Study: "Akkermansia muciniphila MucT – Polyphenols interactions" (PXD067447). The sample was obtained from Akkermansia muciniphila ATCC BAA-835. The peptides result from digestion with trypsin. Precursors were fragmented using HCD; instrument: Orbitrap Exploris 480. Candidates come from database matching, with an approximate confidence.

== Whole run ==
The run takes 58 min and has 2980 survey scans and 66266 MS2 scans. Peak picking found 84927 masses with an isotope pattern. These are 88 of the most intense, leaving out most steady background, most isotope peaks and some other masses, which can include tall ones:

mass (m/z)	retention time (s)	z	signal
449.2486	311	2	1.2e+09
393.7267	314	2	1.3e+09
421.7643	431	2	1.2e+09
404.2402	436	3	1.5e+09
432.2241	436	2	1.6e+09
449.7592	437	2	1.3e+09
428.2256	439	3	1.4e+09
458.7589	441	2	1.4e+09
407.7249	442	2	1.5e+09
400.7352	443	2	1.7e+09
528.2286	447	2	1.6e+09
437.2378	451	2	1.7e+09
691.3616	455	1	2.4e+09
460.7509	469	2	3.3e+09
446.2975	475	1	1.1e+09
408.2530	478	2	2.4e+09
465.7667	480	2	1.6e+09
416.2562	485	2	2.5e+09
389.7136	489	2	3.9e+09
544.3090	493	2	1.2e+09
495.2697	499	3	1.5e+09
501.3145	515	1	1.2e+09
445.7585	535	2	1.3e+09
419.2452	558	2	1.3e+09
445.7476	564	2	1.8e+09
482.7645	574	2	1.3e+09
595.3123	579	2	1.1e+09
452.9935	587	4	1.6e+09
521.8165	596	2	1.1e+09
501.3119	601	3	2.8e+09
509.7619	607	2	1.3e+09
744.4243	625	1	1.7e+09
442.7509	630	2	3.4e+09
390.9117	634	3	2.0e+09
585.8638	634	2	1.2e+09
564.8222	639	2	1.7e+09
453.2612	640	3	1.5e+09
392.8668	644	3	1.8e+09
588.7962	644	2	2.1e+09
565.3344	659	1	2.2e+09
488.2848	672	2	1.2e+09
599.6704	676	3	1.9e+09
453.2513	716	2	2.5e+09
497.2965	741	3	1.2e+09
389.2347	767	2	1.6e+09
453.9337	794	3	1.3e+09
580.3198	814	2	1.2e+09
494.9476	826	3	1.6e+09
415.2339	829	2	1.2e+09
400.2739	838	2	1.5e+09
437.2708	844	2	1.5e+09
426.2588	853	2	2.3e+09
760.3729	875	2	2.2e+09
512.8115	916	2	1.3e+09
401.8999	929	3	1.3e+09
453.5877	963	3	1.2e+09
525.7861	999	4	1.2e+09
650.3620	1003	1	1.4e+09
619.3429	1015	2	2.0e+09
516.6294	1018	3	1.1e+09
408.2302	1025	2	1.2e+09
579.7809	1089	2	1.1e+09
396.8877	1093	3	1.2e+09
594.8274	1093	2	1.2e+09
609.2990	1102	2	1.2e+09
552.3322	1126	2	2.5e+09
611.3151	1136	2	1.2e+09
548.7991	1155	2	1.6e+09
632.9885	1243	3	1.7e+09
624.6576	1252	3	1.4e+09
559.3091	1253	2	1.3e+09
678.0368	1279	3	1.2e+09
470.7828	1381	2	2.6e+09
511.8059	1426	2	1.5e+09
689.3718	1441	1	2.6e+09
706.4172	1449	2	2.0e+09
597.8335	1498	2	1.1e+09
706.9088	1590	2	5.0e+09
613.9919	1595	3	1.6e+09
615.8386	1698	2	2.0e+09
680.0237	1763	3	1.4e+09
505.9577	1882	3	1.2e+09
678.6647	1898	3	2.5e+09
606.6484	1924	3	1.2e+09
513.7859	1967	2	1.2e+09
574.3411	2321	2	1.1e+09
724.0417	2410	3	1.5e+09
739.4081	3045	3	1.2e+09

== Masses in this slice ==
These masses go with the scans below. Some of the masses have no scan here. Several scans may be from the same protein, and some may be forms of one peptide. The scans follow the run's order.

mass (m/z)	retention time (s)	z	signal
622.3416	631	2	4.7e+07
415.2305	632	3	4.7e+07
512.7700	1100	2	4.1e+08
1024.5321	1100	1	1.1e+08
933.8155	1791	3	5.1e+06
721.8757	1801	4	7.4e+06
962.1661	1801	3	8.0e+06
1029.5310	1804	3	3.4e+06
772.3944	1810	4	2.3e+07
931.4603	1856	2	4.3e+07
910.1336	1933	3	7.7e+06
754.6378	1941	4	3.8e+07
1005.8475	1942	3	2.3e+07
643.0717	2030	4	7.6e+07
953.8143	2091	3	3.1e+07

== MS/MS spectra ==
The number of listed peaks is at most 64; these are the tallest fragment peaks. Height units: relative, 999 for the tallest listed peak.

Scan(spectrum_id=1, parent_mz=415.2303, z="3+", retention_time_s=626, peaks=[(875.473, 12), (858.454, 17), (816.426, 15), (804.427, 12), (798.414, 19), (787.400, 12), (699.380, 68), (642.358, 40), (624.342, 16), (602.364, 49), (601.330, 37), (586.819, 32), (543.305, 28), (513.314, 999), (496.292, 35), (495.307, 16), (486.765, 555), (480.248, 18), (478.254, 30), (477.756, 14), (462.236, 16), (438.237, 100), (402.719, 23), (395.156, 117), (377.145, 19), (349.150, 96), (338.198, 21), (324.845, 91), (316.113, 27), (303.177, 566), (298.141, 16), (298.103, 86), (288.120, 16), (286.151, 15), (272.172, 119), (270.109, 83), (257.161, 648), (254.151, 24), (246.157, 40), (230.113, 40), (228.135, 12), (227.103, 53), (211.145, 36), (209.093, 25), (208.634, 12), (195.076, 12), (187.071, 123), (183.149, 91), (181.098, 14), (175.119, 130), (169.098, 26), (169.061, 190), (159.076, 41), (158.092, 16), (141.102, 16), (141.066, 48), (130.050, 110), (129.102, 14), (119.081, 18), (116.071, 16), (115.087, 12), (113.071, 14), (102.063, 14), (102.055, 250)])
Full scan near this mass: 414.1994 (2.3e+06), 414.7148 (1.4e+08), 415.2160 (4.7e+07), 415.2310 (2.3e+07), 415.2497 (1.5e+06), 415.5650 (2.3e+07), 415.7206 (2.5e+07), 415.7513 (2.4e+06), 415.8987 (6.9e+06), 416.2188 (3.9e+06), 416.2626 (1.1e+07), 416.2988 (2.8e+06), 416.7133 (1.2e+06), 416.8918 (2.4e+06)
What each peak is: [(175.119, "y1"), (338.198, "y6 2+"), (804.427, "y7"), (402.719, "y7 2+"), (875.473, "y8"), (438.237, "y8 2+"), (486.765, "y9 2+"), (324.845, "y9 3+"), (543.305, "y10 2+"), (586.819, "y11 2+"), (159.076, "b2"), (158.092, "y1-NH3"), (787.400, "y7-NH3"), (477.756, "y9-H2O 2+"), (478.254, "y9-NH3 2+"), (141.066, "b2-H2O"), (254.151, "b3-H2O"), (298.141, "internal-PAE"), (102.055, "Imm-E")]
Sequence: ASIPAETTAARR
Posterior probability: 99%
Source protein: Trigger factor (tig, B2UQZ3)
Looks chimeric with: EGEPLGAR, charge 2, m/z 414.71; its peaks: b2 187.071, y2 246.157, y3 303.177, b3 316.113, y5 513.314, y6 642.358, y7 699.380

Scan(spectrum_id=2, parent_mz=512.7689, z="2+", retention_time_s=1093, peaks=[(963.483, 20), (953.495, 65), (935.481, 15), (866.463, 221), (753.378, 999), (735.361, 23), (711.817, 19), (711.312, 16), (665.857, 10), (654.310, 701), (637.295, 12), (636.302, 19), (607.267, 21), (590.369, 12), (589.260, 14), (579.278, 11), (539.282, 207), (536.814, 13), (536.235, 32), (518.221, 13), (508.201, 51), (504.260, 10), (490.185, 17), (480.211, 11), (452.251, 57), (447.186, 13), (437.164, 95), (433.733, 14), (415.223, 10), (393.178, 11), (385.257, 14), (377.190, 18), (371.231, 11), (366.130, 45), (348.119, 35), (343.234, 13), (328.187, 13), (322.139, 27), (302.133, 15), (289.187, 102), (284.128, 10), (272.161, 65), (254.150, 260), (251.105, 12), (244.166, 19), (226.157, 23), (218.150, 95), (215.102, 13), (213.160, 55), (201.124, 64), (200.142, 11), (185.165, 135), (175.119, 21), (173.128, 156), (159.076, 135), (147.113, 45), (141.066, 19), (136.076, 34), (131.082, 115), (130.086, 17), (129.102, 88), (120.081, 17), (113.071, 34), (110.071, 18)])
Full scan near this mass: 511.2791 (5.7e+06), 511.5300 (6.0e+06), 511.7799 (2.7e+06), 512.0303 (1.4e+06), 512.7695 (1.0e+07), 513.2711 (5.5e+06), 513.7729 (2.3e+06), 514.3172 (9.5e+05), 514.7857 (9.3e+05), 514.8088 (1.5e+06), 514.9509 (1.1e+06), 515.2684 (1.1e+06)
What each peak is: [(147.113, "y1"), (218.150, "y2"), (289.187, "y3"), (452.251, "y4"), (539.282, "y5"), (654.310, "y6"), (753.378, "y7"), (377.190, "y7 2+"), (866.463, "y8"), (433.733, "y8 2+"), (953.495, "y9"), (159.076, "b2"), (272.161, "b3"), (371.231, "b4"), (129.102, "y1-H2O"), (130.086, "y1-NH3"), (200.142, "y2-H2O"), (201.124, "y2-NH3"), (636.302, "y6-H2O"), (735.361, "y7-H2O"), (935.481, "y9-H2O"), (141.066, "b2-H2O"), (254.150, "b3-H2O"), (131.082, "a2"), (244.166, "a3"), (343.234, "a4"), (504.260, "parent-NH3 2+"), (185.165, "internal-IV-CO"), (213.160, "internal-IV"), (215.102, "internal-VD"), (302.133, "internal-VDS"), (322.139, "internal-SYA"), (328.187, "internal-IVD"), (348.119, "internal-DSY-H2O"), (366.130, "internal-DSY"), (393.178, "internal-SYAA"), (437.164, "internal-DSYA"), (136.076, "Imm-Y")]
Sequence: ASIVDSYAAK
Posterior probability: 99%
Source protein: Trigger factor (tig, B2UQZ3)

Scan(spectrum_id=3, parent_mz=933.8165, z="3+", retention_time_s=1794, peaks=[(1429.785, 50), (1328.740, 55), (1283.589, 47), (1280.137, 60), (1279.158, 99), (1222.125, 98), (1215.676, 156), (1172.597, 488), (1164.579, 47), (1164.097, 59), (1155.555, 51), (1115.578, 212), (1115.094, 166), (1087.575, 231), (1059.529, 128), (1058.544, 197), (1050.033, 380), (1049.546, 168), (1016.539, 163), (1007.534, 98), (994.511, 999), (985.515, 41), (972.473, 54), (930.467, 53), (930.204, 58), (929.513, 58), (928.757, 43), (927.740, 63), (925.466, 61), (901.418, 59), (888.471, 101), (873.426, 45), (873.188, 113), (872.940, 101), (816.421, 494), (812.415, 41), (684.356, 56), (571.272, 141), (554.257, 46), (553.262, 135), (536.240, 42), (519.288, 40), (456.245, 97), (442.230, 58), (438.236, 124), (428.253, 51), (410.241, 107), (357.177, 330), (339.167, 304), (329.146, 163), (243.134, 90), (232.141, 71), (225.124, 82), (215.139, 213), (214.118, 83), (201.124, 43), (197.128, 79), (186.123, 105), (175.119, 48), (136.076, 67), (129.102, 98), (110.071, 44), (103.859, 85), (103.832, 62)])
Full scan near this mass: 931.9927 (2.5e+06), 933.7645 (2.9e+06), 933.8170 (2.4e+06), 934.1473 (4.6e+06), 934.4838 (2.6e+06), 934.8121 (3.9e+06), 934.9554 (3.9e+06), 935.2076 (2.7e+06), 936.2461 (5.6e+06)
What each peak is: [(175.119, "y1"), (519.288, "y5"), (816.421, "y8"), (929.513, "y9"), (1016.539, "y10"), (1087.575, "y11"), (1215.676, "y12"), (1328.740, "y13"), (888.471, "y17 2+"), (994.511, "y19 2+"), (1058.544, "y20 2+"), (1115.094, "y21 2+"), (1172.597, "y22 2+"), (1222.125, "y23 2+"), (1279.158, "y24 2+"), (243.134, "b2"), (357.177, "b3"), (456.245, "b4"), (571.272, "b5"), (684.356, "b6"), (812.415, "b7"), (985.515, "y19-H2O 2+"), (1049.546, "y20-H2O 2+"), (1050.033, "y20-NH3 2+"), (225.124, "b2-H2O"), (339.167, "b3-H2O"), (438.236, "b4-H2O"), (553.262, "b5-H2O"), (215.139, "a2"), (428.253, "a4"), (186.123, "internal-NV-CO"), (201.124, "internal-SI"), (214.118, "internal-NV"), (329.146, "internal-NVD"), (442.230, "internal-INVD")]
Sequence: EINVDIQPDC(pam)TATLKASIPAETTAAR
Posterior probability: 70%
Source protein: Trigger factor (tig, B2UQZ3), if the peptide is right

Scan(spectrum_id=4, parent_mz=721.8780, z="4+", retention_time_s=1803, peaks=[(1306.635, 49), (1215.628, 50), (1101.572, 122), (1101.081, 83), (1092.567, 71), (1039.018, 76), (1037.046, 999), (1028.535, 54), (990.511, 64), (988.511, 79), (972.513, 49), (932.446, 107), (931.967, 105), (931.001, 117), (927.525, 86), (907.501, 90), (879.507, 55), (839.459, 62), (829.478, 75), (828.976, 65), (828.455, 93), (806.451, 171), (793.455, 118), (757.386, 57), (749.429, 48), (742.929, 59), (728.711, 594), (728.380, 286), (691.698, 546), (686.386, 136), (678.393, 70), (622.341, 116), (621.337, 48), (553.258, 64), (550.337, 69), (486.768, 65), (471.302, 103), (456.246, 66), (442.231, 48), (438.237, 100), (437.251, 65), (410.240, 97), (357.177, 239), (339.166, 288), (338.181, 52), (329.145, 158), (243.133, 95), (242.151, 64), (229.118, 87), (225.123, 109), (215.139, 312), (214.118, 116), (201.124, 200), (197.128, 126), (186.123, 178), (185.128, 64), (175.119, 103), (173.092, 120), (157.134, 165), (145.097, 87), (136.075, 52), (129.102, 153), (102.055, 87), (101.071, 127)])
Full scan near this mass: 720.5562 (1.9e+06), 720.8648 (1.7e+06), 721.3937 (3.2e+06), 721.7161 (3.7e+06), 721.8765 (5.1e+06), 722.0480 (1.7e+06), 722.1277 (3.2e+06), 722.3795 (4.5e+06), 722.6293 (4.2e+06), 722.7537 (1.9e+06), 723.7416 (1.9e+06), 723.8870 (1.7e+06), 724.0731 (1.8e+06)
Compared with scan 1, this peptide measures about 1640.81 Da heavier. Shared peaks include that scan's y1, y8 2+ and y9 2+.
What each peak is: [(175.119, "y1"), (438.237, "y8 2+"), (972.513, "y9"), (486.768, "y9 2+"), (622.341, "y12 2+"), (686.386, "y13 2+"), (742.929, "y14 2+"), (793.455, "y15 2+"), (828.976, "y16 2+"), (879.507, "y17 2+"), (931.001, "y18 2+"), (988.511, "y19 2+"), (1037.046, "y20 2+"), (691.698, "y20 3+"), (1101.081, "y21 2+"), (243.133, "b2"), (357.177, "b3"), (456.246, "b4"), (1028.535, "y20-NH3 2+"), (1092.567, "y21-NH3 2+"), (225.123, "b2-H2O"), (339.166, "b3-H2O"), (553.258, "b5-H2O"), (102.055, "a1"), (215.139, "a2"), (145.097, "internal-TA-CO"), (173.092, "internal-TA"), (186.123, "internal-NV-CO"), (201.124, "internal-SI"), (214.118, "internal-NV"), (229.118, "internal-DI"), (242.151, "internal-IQ"), (329.145, "internal-NVD"), (442.231, "internal-INVD"), (101.071, "Imm-Q"), (829.478, "y16 2+ iso1")]
Sequence: EINVDIQPDCTATLKASIPAETTAARR
Posterior probability: 99%
Source protein: Trigger factor (tig, B2UQZ3)
Looks chimeric with: AIDTLKLEGDEATGAQIVYR, charge 3, m/z 721.72; its peaks: b2 185.128, y2 338.181, y3 437.251, y4 550.337, y5 678.393, y6 749.429, y7 806.451, y8 907.501

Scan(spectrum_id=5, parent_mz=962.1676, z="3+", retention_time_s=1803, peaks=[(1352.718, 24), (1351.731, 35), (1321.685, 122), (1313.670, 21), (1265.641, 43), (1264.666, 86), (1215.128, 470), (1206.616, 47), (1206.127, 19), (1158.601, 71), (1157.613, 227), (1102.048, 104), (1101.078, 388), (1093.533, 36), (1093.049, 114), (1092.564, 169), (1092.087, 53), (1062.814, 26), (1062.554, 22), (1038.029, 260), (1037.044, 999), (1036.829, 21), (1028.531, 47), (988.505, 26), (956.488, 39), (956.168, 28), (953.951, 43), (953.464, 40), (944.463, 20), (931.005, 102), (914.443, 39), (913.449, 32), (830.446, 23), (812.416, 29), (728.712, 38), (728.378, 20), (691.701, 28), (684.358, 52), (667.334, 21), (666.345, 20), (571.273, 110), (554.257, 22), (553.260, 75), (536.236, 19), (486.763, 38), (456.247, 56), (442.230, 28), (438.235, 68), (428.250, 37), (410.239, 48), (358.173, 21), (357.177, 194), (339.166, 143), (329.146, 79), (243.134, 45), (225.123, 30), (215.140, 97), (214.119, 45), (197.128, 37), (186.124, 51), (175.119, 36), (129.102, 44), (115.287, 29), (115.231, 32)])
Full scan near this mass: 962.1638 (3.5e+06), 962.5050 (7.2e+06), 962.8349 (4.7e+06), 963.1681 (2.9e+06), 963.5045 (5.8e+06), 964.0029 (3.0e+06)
Same neutral mass as scan 4, in a different charge state and at about the same time. Shared peaks include that scan's b4, y1, y8 2+, y9 2+, y18 2+, y19 2+, y20 2+ and y21 2+.
What each peak is: [(175.119, "y1"), (438.235, "y8 2+"), (486.763, "y9 2+"), (931.005, "y18 2+"), (988.505, "y19 2+"), (1037.044, "y20 2+"), (1101.078, "y21 2+"), (1157.613, "y22 2+"), (1215.128, "y23 2+"), (1264.666, "y24 2+"), (1321.685, "y25 2+"), (243.134, "b2"), (357.177, "b3"), (456.247, "b4"), (571.273, "b5"), (684.358, "b6"), (812.416, "b7"), (1206.616, "b23 2+"), (1028.531, "y20-NH3 2+"), (1092.564, "y21-NH3 2+"), (1206.127, "y23-H2O 2+"), (225.123, "b2-H2O"), (339.166, "b3-H2O"), (553.260, "b5-H2O"), (666.345, "b6-H2O"), (667.334, "b6-NH3"), (215.140, "a2"), (428.250, "a4"), (956.168, "parent-H2O 3+"), (956.488, "parent-NH3 3+"), (186.124, "internal-NV-CO"), (214.119, "internal-NV"), (329.146, "internal-NVD"), (442.230, "internal-INVD")]
Sequence: EINVDIQPDCTATLKASIPAETTAARR
Posterior probability: 90%
Source protein: Trigger factor (tig, B2UQZ3)

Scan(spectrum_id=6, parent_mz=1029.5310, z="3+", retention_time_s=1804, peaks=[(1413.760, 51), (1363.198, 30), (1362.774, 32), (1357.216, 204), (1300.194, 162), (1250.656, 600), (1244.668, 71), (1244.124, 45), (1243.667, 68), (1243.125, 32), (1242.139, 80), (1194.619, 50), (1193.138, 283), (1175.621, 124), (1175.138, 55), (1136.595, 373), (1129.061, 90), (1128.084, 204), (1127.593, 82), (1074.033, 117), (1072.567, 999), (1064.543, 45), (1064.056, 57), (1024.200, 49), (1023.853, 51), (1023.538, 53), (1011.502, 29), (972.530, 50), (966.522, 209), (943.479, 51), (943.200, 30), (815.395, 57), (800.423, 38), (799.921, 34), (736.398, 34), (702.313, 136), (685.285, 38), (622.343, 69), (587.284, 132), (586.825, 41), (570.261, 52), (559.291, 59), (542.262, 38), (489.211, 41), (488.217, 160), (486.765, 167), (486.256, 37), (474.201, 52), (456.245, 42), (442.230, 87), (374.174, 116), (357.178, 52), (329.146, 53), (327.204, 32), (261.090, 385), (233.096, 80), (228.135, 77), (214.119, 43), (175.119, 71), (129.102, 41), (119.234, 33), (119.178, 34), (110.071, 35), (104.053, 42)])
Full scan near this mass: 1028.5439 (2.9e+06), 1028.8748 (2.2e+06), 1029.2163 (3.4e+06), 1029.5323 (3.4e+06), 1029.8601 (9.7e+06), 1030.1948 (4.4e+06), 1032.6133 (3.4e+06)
What each peak is: [(175.119, "y1"), (972.530, "y9"), (486.765, "y9 2+"), (586.825, "y11 2+"), (1243.667, "y12"), (622.343, "y12 2+"), (966.522, "y18 2+"), (1072.567, "y20 2+"), (1136.595, "y21 2+"), (1193.138, "y22 2+"), (1250.656, "y23 2+"), (1300.194, "y24 2+"), (1357.216, "y25 2+"), (1413.760, "y26 2+"), (261.090, "b2"), (374.174, "b3"), (488.217, "b4"), (587.284, "b5"), (702.313, "b6"), (815.395, "b7"), (1064.056, "y20-NH3 2+"), (1127.593, "y21-H2O 2+"), (1128.084, "y21-NH3 2+"), (1242.139, "y23-NH3 2+"), (570.261, "b5-NH3"), (685.285, "b6-NH3"), (233.096, "a2"), (559.291, "a5"), (1023.538, "parent-H2O 3+"), (1023.853, "parent-NH3 3+"), (214.119, "internal-NV"), (228.135, "internal-IN"), (327.204, "internal-INV"), (329.146, "internal-NVD"), (357.178, "internal-EIN"), (442.230, "internal-INVD"), (456.245, "internal-EINV"), (104.053, "Imm-M"), (1244.668, "y12 iso1")]
Sequence: MEINVDIQPDC(pam)TATLKASIPAETTAARR
Posterior probability: 35%
Source protein: Trigger factor (tig, B2UQZ3), if the peptide is right

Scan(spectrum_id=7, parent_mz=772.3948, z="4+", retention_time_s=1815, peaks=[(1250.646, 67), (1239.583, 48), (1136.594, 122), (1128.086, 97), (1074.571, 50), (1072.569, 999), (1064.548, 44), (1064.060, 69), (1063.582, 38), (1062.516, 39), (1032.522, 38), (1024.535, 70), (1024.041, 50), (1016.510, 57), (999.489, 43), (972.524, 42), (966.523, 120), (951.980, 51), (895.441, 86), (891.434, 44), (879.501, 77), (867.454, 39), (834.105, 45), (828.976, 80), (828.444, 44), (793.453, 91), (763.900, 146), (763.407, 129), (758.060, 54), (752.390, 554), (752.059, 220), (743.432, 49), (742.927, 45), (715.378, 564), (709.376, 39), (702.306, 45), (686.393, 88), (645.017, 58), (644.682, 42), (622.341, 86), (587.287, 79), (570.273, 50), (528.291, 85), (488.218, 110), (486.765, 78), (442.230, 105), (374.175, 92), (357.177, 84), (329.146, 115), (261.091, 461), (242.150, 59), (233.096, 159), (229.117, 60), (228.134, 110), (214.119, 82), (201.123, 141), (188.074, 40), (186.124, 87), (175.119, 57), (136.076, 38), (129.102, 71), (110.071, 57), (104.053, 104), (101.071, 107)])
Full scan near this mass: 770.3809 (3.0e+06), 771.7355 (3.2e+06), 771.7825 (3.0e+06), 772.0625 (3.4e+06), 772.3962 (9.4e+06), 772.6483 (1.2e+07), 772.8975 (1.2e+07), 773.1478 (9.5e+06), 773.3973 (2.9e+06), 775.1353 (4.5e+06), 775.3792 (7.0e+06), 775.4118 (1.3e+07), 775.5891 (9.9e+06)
Against scan 4, this peptide measures about 202.07 Da heavier. Recurring here: scan 4's y9, y9 2+, y12 2+, y13 2+, y14 2+, y15 2+, y16 2+ and y17 2+.
What each peak is: [(175.119, "y1"), (972.524, "y9"), (486.765, "y9 2+"), (622.341, "y12 2+"), (686.393, "y13 2+"), (742.927, "y14 2+"), (793.453, "y15 2+"), (828.976, "y16 2+"), (879.501, "y17 2+"), (966.523, "y18 2+"), (644.682, "y18 3+"), (1024.041, "y19 2+"), (1072.569, "y20 2+"), (715.378, "y20 3+"), (1136.594, "y21 2+"), (758.060, "y21 3+"), (1250.646, "y23 2+"), (834.105, "y23 3+"), (261.091, "b2"), (374.175, "b3"), (488.218, "b4"), (587.287, "b5"), (702.306, "b6"), (1128.086, "y21-NH3 2+"), (233.096, "a2"), (186.124, "internal-NV-CO"), (201.123, "internal-SI"), (214.119, "internal-NV"), (228.134, "internal-IN"), (229.117, "internal-DI"), (242.150, "internal-IQ"), (329.146, "internal-NVD"), (357.177, "internal-EIN"), (442.230, "internal-INVD"), (101.071, "Imm-Q"), (104.053, "Imm-M"), (645.017, "y18 3+ iso1"), (743.432, "y14 2+ iso1"), (1024.535, "y19 2+ iso1")]
Sequence: MEINVDIQPDC(pam)TATLKASIPAETTAARR
Posterior probability: 90%
Source protein: Trigger factor (tig, B2UQZ3)

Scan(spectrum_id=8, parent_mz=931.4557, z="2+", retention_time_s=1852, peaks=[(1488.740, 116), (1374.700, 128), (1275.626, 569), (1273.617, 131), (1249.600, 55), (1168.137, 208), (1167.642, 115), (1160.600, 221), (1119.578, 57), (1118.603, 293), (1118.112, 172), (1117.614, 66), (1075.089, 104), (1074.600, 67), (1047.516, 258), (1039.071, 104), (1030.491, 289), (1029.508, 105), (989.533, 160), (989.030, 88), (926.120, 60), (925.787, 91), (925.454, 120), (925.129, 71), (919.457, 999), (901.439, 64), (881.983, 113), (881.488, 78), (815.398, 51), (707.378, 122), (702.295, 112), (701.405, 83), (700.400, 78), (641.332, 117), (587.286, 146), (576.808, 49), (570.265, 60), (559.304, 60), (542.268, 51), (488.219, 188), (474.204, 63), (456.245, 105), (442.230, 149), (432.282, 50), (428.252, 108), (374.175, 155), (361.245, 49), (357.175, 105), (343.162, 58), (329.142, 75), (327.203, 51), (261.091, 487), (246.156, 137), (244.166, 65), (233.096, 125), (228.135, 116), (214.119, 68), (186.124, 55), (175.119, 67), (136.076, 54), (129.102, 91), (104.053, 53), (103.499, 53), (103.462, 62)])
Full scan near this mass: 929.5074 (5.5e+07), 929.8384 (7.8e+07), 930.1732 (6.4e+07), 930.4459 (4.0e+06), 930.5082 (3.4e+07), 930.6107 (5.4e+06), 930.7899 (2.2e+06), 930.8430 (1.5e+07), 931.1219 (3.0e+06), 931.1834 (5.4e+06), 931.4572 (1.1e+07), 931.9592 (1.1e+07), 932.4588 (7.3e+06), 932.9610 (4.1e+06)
Compared with scan 7, this peptide measures about 1224.65 Da lighter. Shared peaks include that scan's b2, b3, b4 and b5.
What each peak is: [(361.245, "y3"), (432.282, "y4"), (707.378, "y6"), (919.457, "y8"), (1047.516, "y9"), (1160.600, "y10"), (1275.626, "y11"), (1374.700, "y12"), (1488.740, "y13"), (261.091, "b2"), (374.175, "b3"), (488.219, "b4"), (587.286, "b5"), (815.398, "b7"), (129.102, "y1-H2O"), (901.439, "y8-H2O"), (1029.508, "y9-H2O"), (1030.491, "y9-NH3"), (570.265, "b5-NH3"), (925.454, "b8-H2O"), (233.096, "a2"), (186.124, "internal-NV-CO"), (214.119, "internal-NV"), (228.135, "internal-IN"), (327.203, "internal-INV"), (357.175, "internal-EIN"), (442.230, "internal-INVD"), (456.245, "internal-EINV"), (104.053, "Imm-M")]
Sequence: MEINVDIQPDC(pam)TATLK
Posterior probability: 75%
Source protein: Trigger factor (tig, B2UQZ3), if the peptide is right

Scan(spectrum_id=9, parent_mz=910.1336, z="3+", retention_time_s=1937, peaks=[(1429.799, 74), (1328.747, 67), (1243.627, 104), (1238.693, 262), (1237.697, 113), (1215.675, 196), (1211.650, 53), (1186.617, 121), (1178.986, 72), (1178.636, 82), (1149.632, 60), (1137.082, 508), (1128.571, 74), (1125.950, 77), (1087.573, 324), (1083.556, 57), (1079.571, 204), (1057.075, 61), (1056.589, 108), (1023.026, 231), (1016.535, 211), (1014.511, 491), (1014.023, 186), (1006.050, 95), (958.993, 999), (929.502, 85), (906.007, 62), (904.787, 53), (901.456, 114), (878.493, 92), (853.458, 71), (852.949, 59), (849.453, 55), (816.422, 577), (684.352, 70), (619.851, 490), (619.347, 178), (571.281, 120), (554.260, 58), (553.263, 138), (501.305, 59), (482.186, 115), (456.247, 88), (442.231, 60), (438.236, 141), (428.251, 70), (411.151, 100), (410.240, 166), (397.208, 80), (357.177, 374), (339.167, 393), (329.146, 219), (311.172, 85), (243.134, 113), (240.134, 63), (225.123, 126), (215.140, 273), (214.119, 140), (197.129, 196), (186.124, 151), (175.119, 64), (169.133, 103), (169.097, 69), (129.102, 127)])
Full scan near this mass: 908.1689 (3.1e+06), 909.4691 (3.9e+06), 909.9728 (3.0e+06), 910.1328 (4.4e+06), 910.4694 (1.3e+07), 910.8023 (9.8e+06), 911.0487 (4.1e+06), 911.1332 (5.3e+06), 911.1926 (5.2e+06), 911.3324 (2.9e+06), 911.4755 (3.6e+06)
Against scan 5, this peptide measures about 156.10 Da lighter. Recurring here: that scan's b2, b3, b4, b5, b6 and y1. Moved by the same mass, divided by the ion's charge: scan 5's y18 2+ to 852.949 (y17 2+ here), y20 2+ to 958.993 (y19 2+ here), y21 2+ to 1023.026 (y20 2+ here), y22 2+ to 1079.571 (y21 2+ here), y23 2+ to 1137.082 (y22 2+ here).
What each peak is: [(175.119, "y1"), (816.422, "y8"), (929.502, "y9"), (1016.535, "y10"), (1087.573, "y11"), (1215.675, "y12"), (1328.747, "y13"), (1429.799, "y14"), (852.949, "y17 2+"), (958.993, "y19 2+"), (1023.026, "y20 2+"), (1079.571, "y21 2+"), (1137.082, "y22 2+"), (1186.617, "y23 2+"), (1243.627, "y24 2+"), (243.134, "b2"), (357.177, "b3"), (456.247, "b4"), (571.281, "b5"), (684.352, "b6"), (901.456, "y18-H2O 2+"), (1014.023, "y20-H2O 2+"), (1014.511, "y20-NH3 2+"), (1128.571, "y22-NH3 2+"), (225.123, "b2-H2O"), (339.167, "b3-H2O"), (438.236, "b4-H2O"), (553.263, "b5-H2O"), (215.140, "a2"), (428.251, "a4"), (169.097, "internal-PA"), (186.124, "internal-NV-CO"), (214.119, "internal-NV"), (329.146, "internal-NVD"), (442.231, "internal-INVD"), (853.458, "y17 2+ iso1")]
Sequence: EINVDIQPDCTATLKASIPAETTAAR
Posterior probability: 99%
Source protein: Trigger factor (tig, B2UQZ3)

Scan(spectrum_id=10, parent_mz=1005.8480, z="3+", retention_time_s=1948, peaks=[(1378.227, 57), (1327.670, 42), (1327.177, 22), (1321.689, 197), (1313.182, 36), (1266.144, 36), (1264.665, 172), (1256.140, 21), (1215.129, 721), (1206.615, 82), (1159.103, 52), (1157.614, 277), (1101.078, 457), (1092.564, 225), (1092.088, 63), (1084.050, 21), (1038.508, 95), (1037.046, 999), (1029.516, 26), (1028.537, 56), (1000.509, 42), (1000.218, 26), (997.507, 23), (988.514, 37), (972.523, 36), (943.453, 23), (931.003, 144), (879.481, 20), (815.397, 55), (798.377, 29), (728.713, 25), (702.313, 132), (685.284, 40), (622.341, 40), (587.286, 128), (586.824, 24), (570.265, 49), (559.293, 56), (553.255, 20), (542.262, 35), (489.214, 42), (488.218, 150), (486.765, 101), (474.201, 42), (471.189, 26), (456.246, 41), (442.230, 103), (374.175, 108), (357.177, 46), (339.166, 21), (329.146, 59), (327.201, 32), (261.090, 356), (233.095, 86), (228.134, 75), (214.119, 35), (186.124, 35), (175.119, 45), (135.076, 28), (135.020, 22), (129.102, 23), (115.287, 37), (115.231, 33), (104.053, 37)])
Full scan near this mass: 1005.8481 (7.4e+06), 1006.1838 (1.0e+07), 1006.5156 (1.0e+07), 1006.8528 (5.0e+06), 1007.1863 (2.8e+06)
Relative to scan 7, the neutral mass is about 71.03 Da lighter. Recurring here: scan 7's b3, b4, b5, b6, y1, y9, y9 2+ and y12 2+. Shifted by that mass, divided by the ion's charge: scan 7's y18 2+ to 931.003, y19 2+ to 988.514, y20 2+ to 1037.046, y21 2+ to 1101.078, y23 2+ to 1215.129.
What each peak is: [(175.119, "y1"), (972.523, "y9"), (486.765, "y9 2+"), (586.824, "y11 2+"), (622.341, "y12 2+"), (931.003, "y18 2+"), (988.514, "y19 2+"), (1037.046, "y20 2+"), (1101.078, "y21 2+"), (1157.614, "y22 2+"), (1215.129, "y23 2+"), (1264.665, "y24 2+"), (1321.689, "y25 2+"), (1378.227, "y26 2+"), (261.090, "b2"), (374.175, "b3"), (488.218, "b4"), (587.286, "b5"), (702.313, "b6"), (815.397, "b7"), (943.453, "b8"), (1028.537, "y20-NH3 2+"), (1092.564, "y21-NH3 2+"), (1206.615, "y23-NH3 2+"), (1256.140, "y24-NH3 2+"), (471.189, "b4-NH3"), (570.265, "b5-NH3"), (685.284, "b6-NH3"), (798.377, "b7-NH3"), (233.095, "a2"), (559.293, "a5"), (186.124, "internal-NV-CO"), (214.119, "internal-NV"), (228.134, "internal-IN"), (327.201, "internal-INV"), (329.146, "internal-NVD"), (339.166, "internal-EIN-H2O"), (357.177, "internal-EIN"), (442.230, "internal-INVD"), (456.246, "internal-EINV"), (104.053, "Imm-M")]
Sequence: MEINVDIQPDCTATLKASIPAETTAARR
Posterior probability: 99%
Source protein: Trigger factor (tig, B2UQZ3)

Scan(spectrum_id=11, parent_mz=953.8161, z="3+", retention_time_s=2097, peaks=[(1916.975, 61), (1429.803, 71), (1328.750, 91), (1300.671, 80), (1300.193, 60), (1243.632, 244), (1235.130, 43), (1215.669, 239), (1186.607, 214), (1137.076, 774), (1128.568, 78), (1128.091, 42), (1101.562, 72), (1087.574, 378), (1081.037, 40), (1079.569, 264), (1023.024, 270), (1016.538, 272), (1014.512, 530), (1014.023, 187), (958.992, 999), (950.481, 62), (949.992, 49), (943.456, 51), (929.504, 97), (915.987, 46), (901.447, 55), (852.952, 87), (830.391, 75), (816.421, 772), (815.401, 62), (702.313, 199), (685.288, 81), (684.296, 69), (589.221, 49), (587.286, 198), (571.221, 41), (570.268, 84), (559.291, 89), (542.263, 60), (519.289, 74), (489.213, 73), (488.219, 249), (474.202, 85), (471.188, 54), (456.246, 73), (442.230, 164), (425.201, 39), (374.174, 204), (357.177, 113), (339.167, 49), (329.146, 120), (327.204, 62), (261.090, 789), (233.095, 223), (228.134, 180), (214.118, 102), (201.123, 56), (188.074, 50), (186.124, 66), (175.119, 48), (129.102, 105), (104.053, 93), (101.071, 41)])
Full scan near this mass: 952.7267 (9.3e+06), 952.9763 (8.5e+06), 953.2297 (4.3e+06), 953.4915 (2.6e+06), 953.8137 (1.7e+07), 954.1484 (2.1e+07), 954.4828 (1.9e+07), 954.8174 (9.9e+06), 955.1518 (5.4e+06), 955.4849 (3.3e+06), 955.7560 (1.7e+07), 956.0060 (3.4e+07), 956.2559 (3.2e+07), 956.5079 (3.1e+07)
Relative to scan 9, this peptide measures about 131.05 Da heavier. Recurring here: scan 9's y14, y17 2+, y19 2+, y20 2+, y21 2+, y22 2+, y23 2+ and y24 2+. Moved by the same mass: scan 9's b2 to 374.174 (b3 here), b3 to 488.219 (b4 here), b4 to 587.286 (b5 here), b5 to 702.313 (b6 here), b6 to 815.401 (b7 here).
What each peak is: [(175.119, "y1"), (519.289, "y5"), (816.421, "y8"), (929.504, "y9"), (1016.538, "y10"), (1087.574, "y11"), (1215.669, "y12"), (1328.750, "y13"), (1429.803, "y14"), (852.952, "y17 2+"), (1916.975, "y19"), (958.992, "y19 2+"), (1023.024, "y20 2+"), (1079.569, "y21 2+"), (1137.076, "y22 2+"), (1186.607, "y23 2+"), (1243.632, "y24 2+"), (261.090, "b2"), (374.174, "b3"), (488.219, "b4"), (587.286, "b5"), (702.313, "b6"), (815.401, "b7"), (943.456, "b8"), (949.992, "y19-H2O 2+"), (950.481, "y19-NH3 2+"), (1014.023, "y20-H2O 2+"), (1014.512, "y20-NH3 2+"), (1128.568, "y22-NH3 2+"), (1235.130, "y24-NH3 2+"), (471.188, "b4-NH3"), (684.296, "b6-H2O"), (685.288, "b6-NH3"), (233.095, "a2"), (559.291, "a5"), (186.124, "internal-NV-CO"), (201.123, "internal-SI"), (214.118, "internal-NV"), (228.134, "internal-IN"), (327.204, "internal-INV"), (329.146, "internal-NVD"), (339.167, "internal-EIN-H2O"), (357.177, "internal-EIN"), (442.230, "internal-INVD"), (456.246, "internal-EINV"), (101.071, "Imm-Q"), (104.053, "Imm-M")]
Sequence: MEINVDIQPDCTATLKASIPAETTAAR
Posterior probability: 99%
Source protein: Trigger factor (tig, B2UQZ3)

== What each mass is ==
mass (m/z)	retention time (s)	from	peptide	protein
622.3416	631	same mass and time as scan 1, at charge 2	ASIPAETTAARR	tig
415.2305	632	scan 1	ASIPAETTAARR	tig
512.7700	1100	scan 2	ASIVDSYAAK	tig
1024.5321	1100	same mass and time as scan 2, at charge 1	ASIVDSYAAK	tig
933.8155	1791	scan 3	EINVDIQPDC(pam)TATLKASIPAETTAAR (uncertain)	tig, if the peptide is right
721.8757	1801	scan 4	EINVDIQPDCTATLKASIPAETTAARR	tig
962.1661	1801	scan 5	EINVDIQPDCTATLKASIPAETTAARR	tig
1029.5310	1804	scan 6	MEINVDIQPDC(pam)TATLKASIPAETTAARR (only a guess)	tig, if the peptide is right
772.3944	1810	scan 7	MEINVDIQPDC(pam)TATLKASIPAETTAARR	tig
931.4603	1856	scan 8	MEINVDIQPDC(pam)TATLK (uncertain)	tig, if the peptide is right
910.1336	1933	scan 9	EINVDIQPDCTATLKASIPAETTAAR	tig
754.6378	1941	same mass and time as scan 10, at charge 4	MEINVDIQPDCTATLKASIPAETTAARR	tig
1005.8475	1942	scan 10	MEINVDIQPDCTATLKASIPAETTAARR	tig
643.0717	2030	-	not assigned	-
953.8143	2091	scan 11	MEINVDIQPDCTATLKASIPAETTAAR	tig

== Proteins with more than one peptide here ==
- Scans 1, 2, 4, 5, 7, 9, 10 and 11: 6 peptides of Trigger factor (tig, B2UQZ3). These scans cover residues 1-38 of its 436 residues. Scans 3, 6 and 8 may belong here too.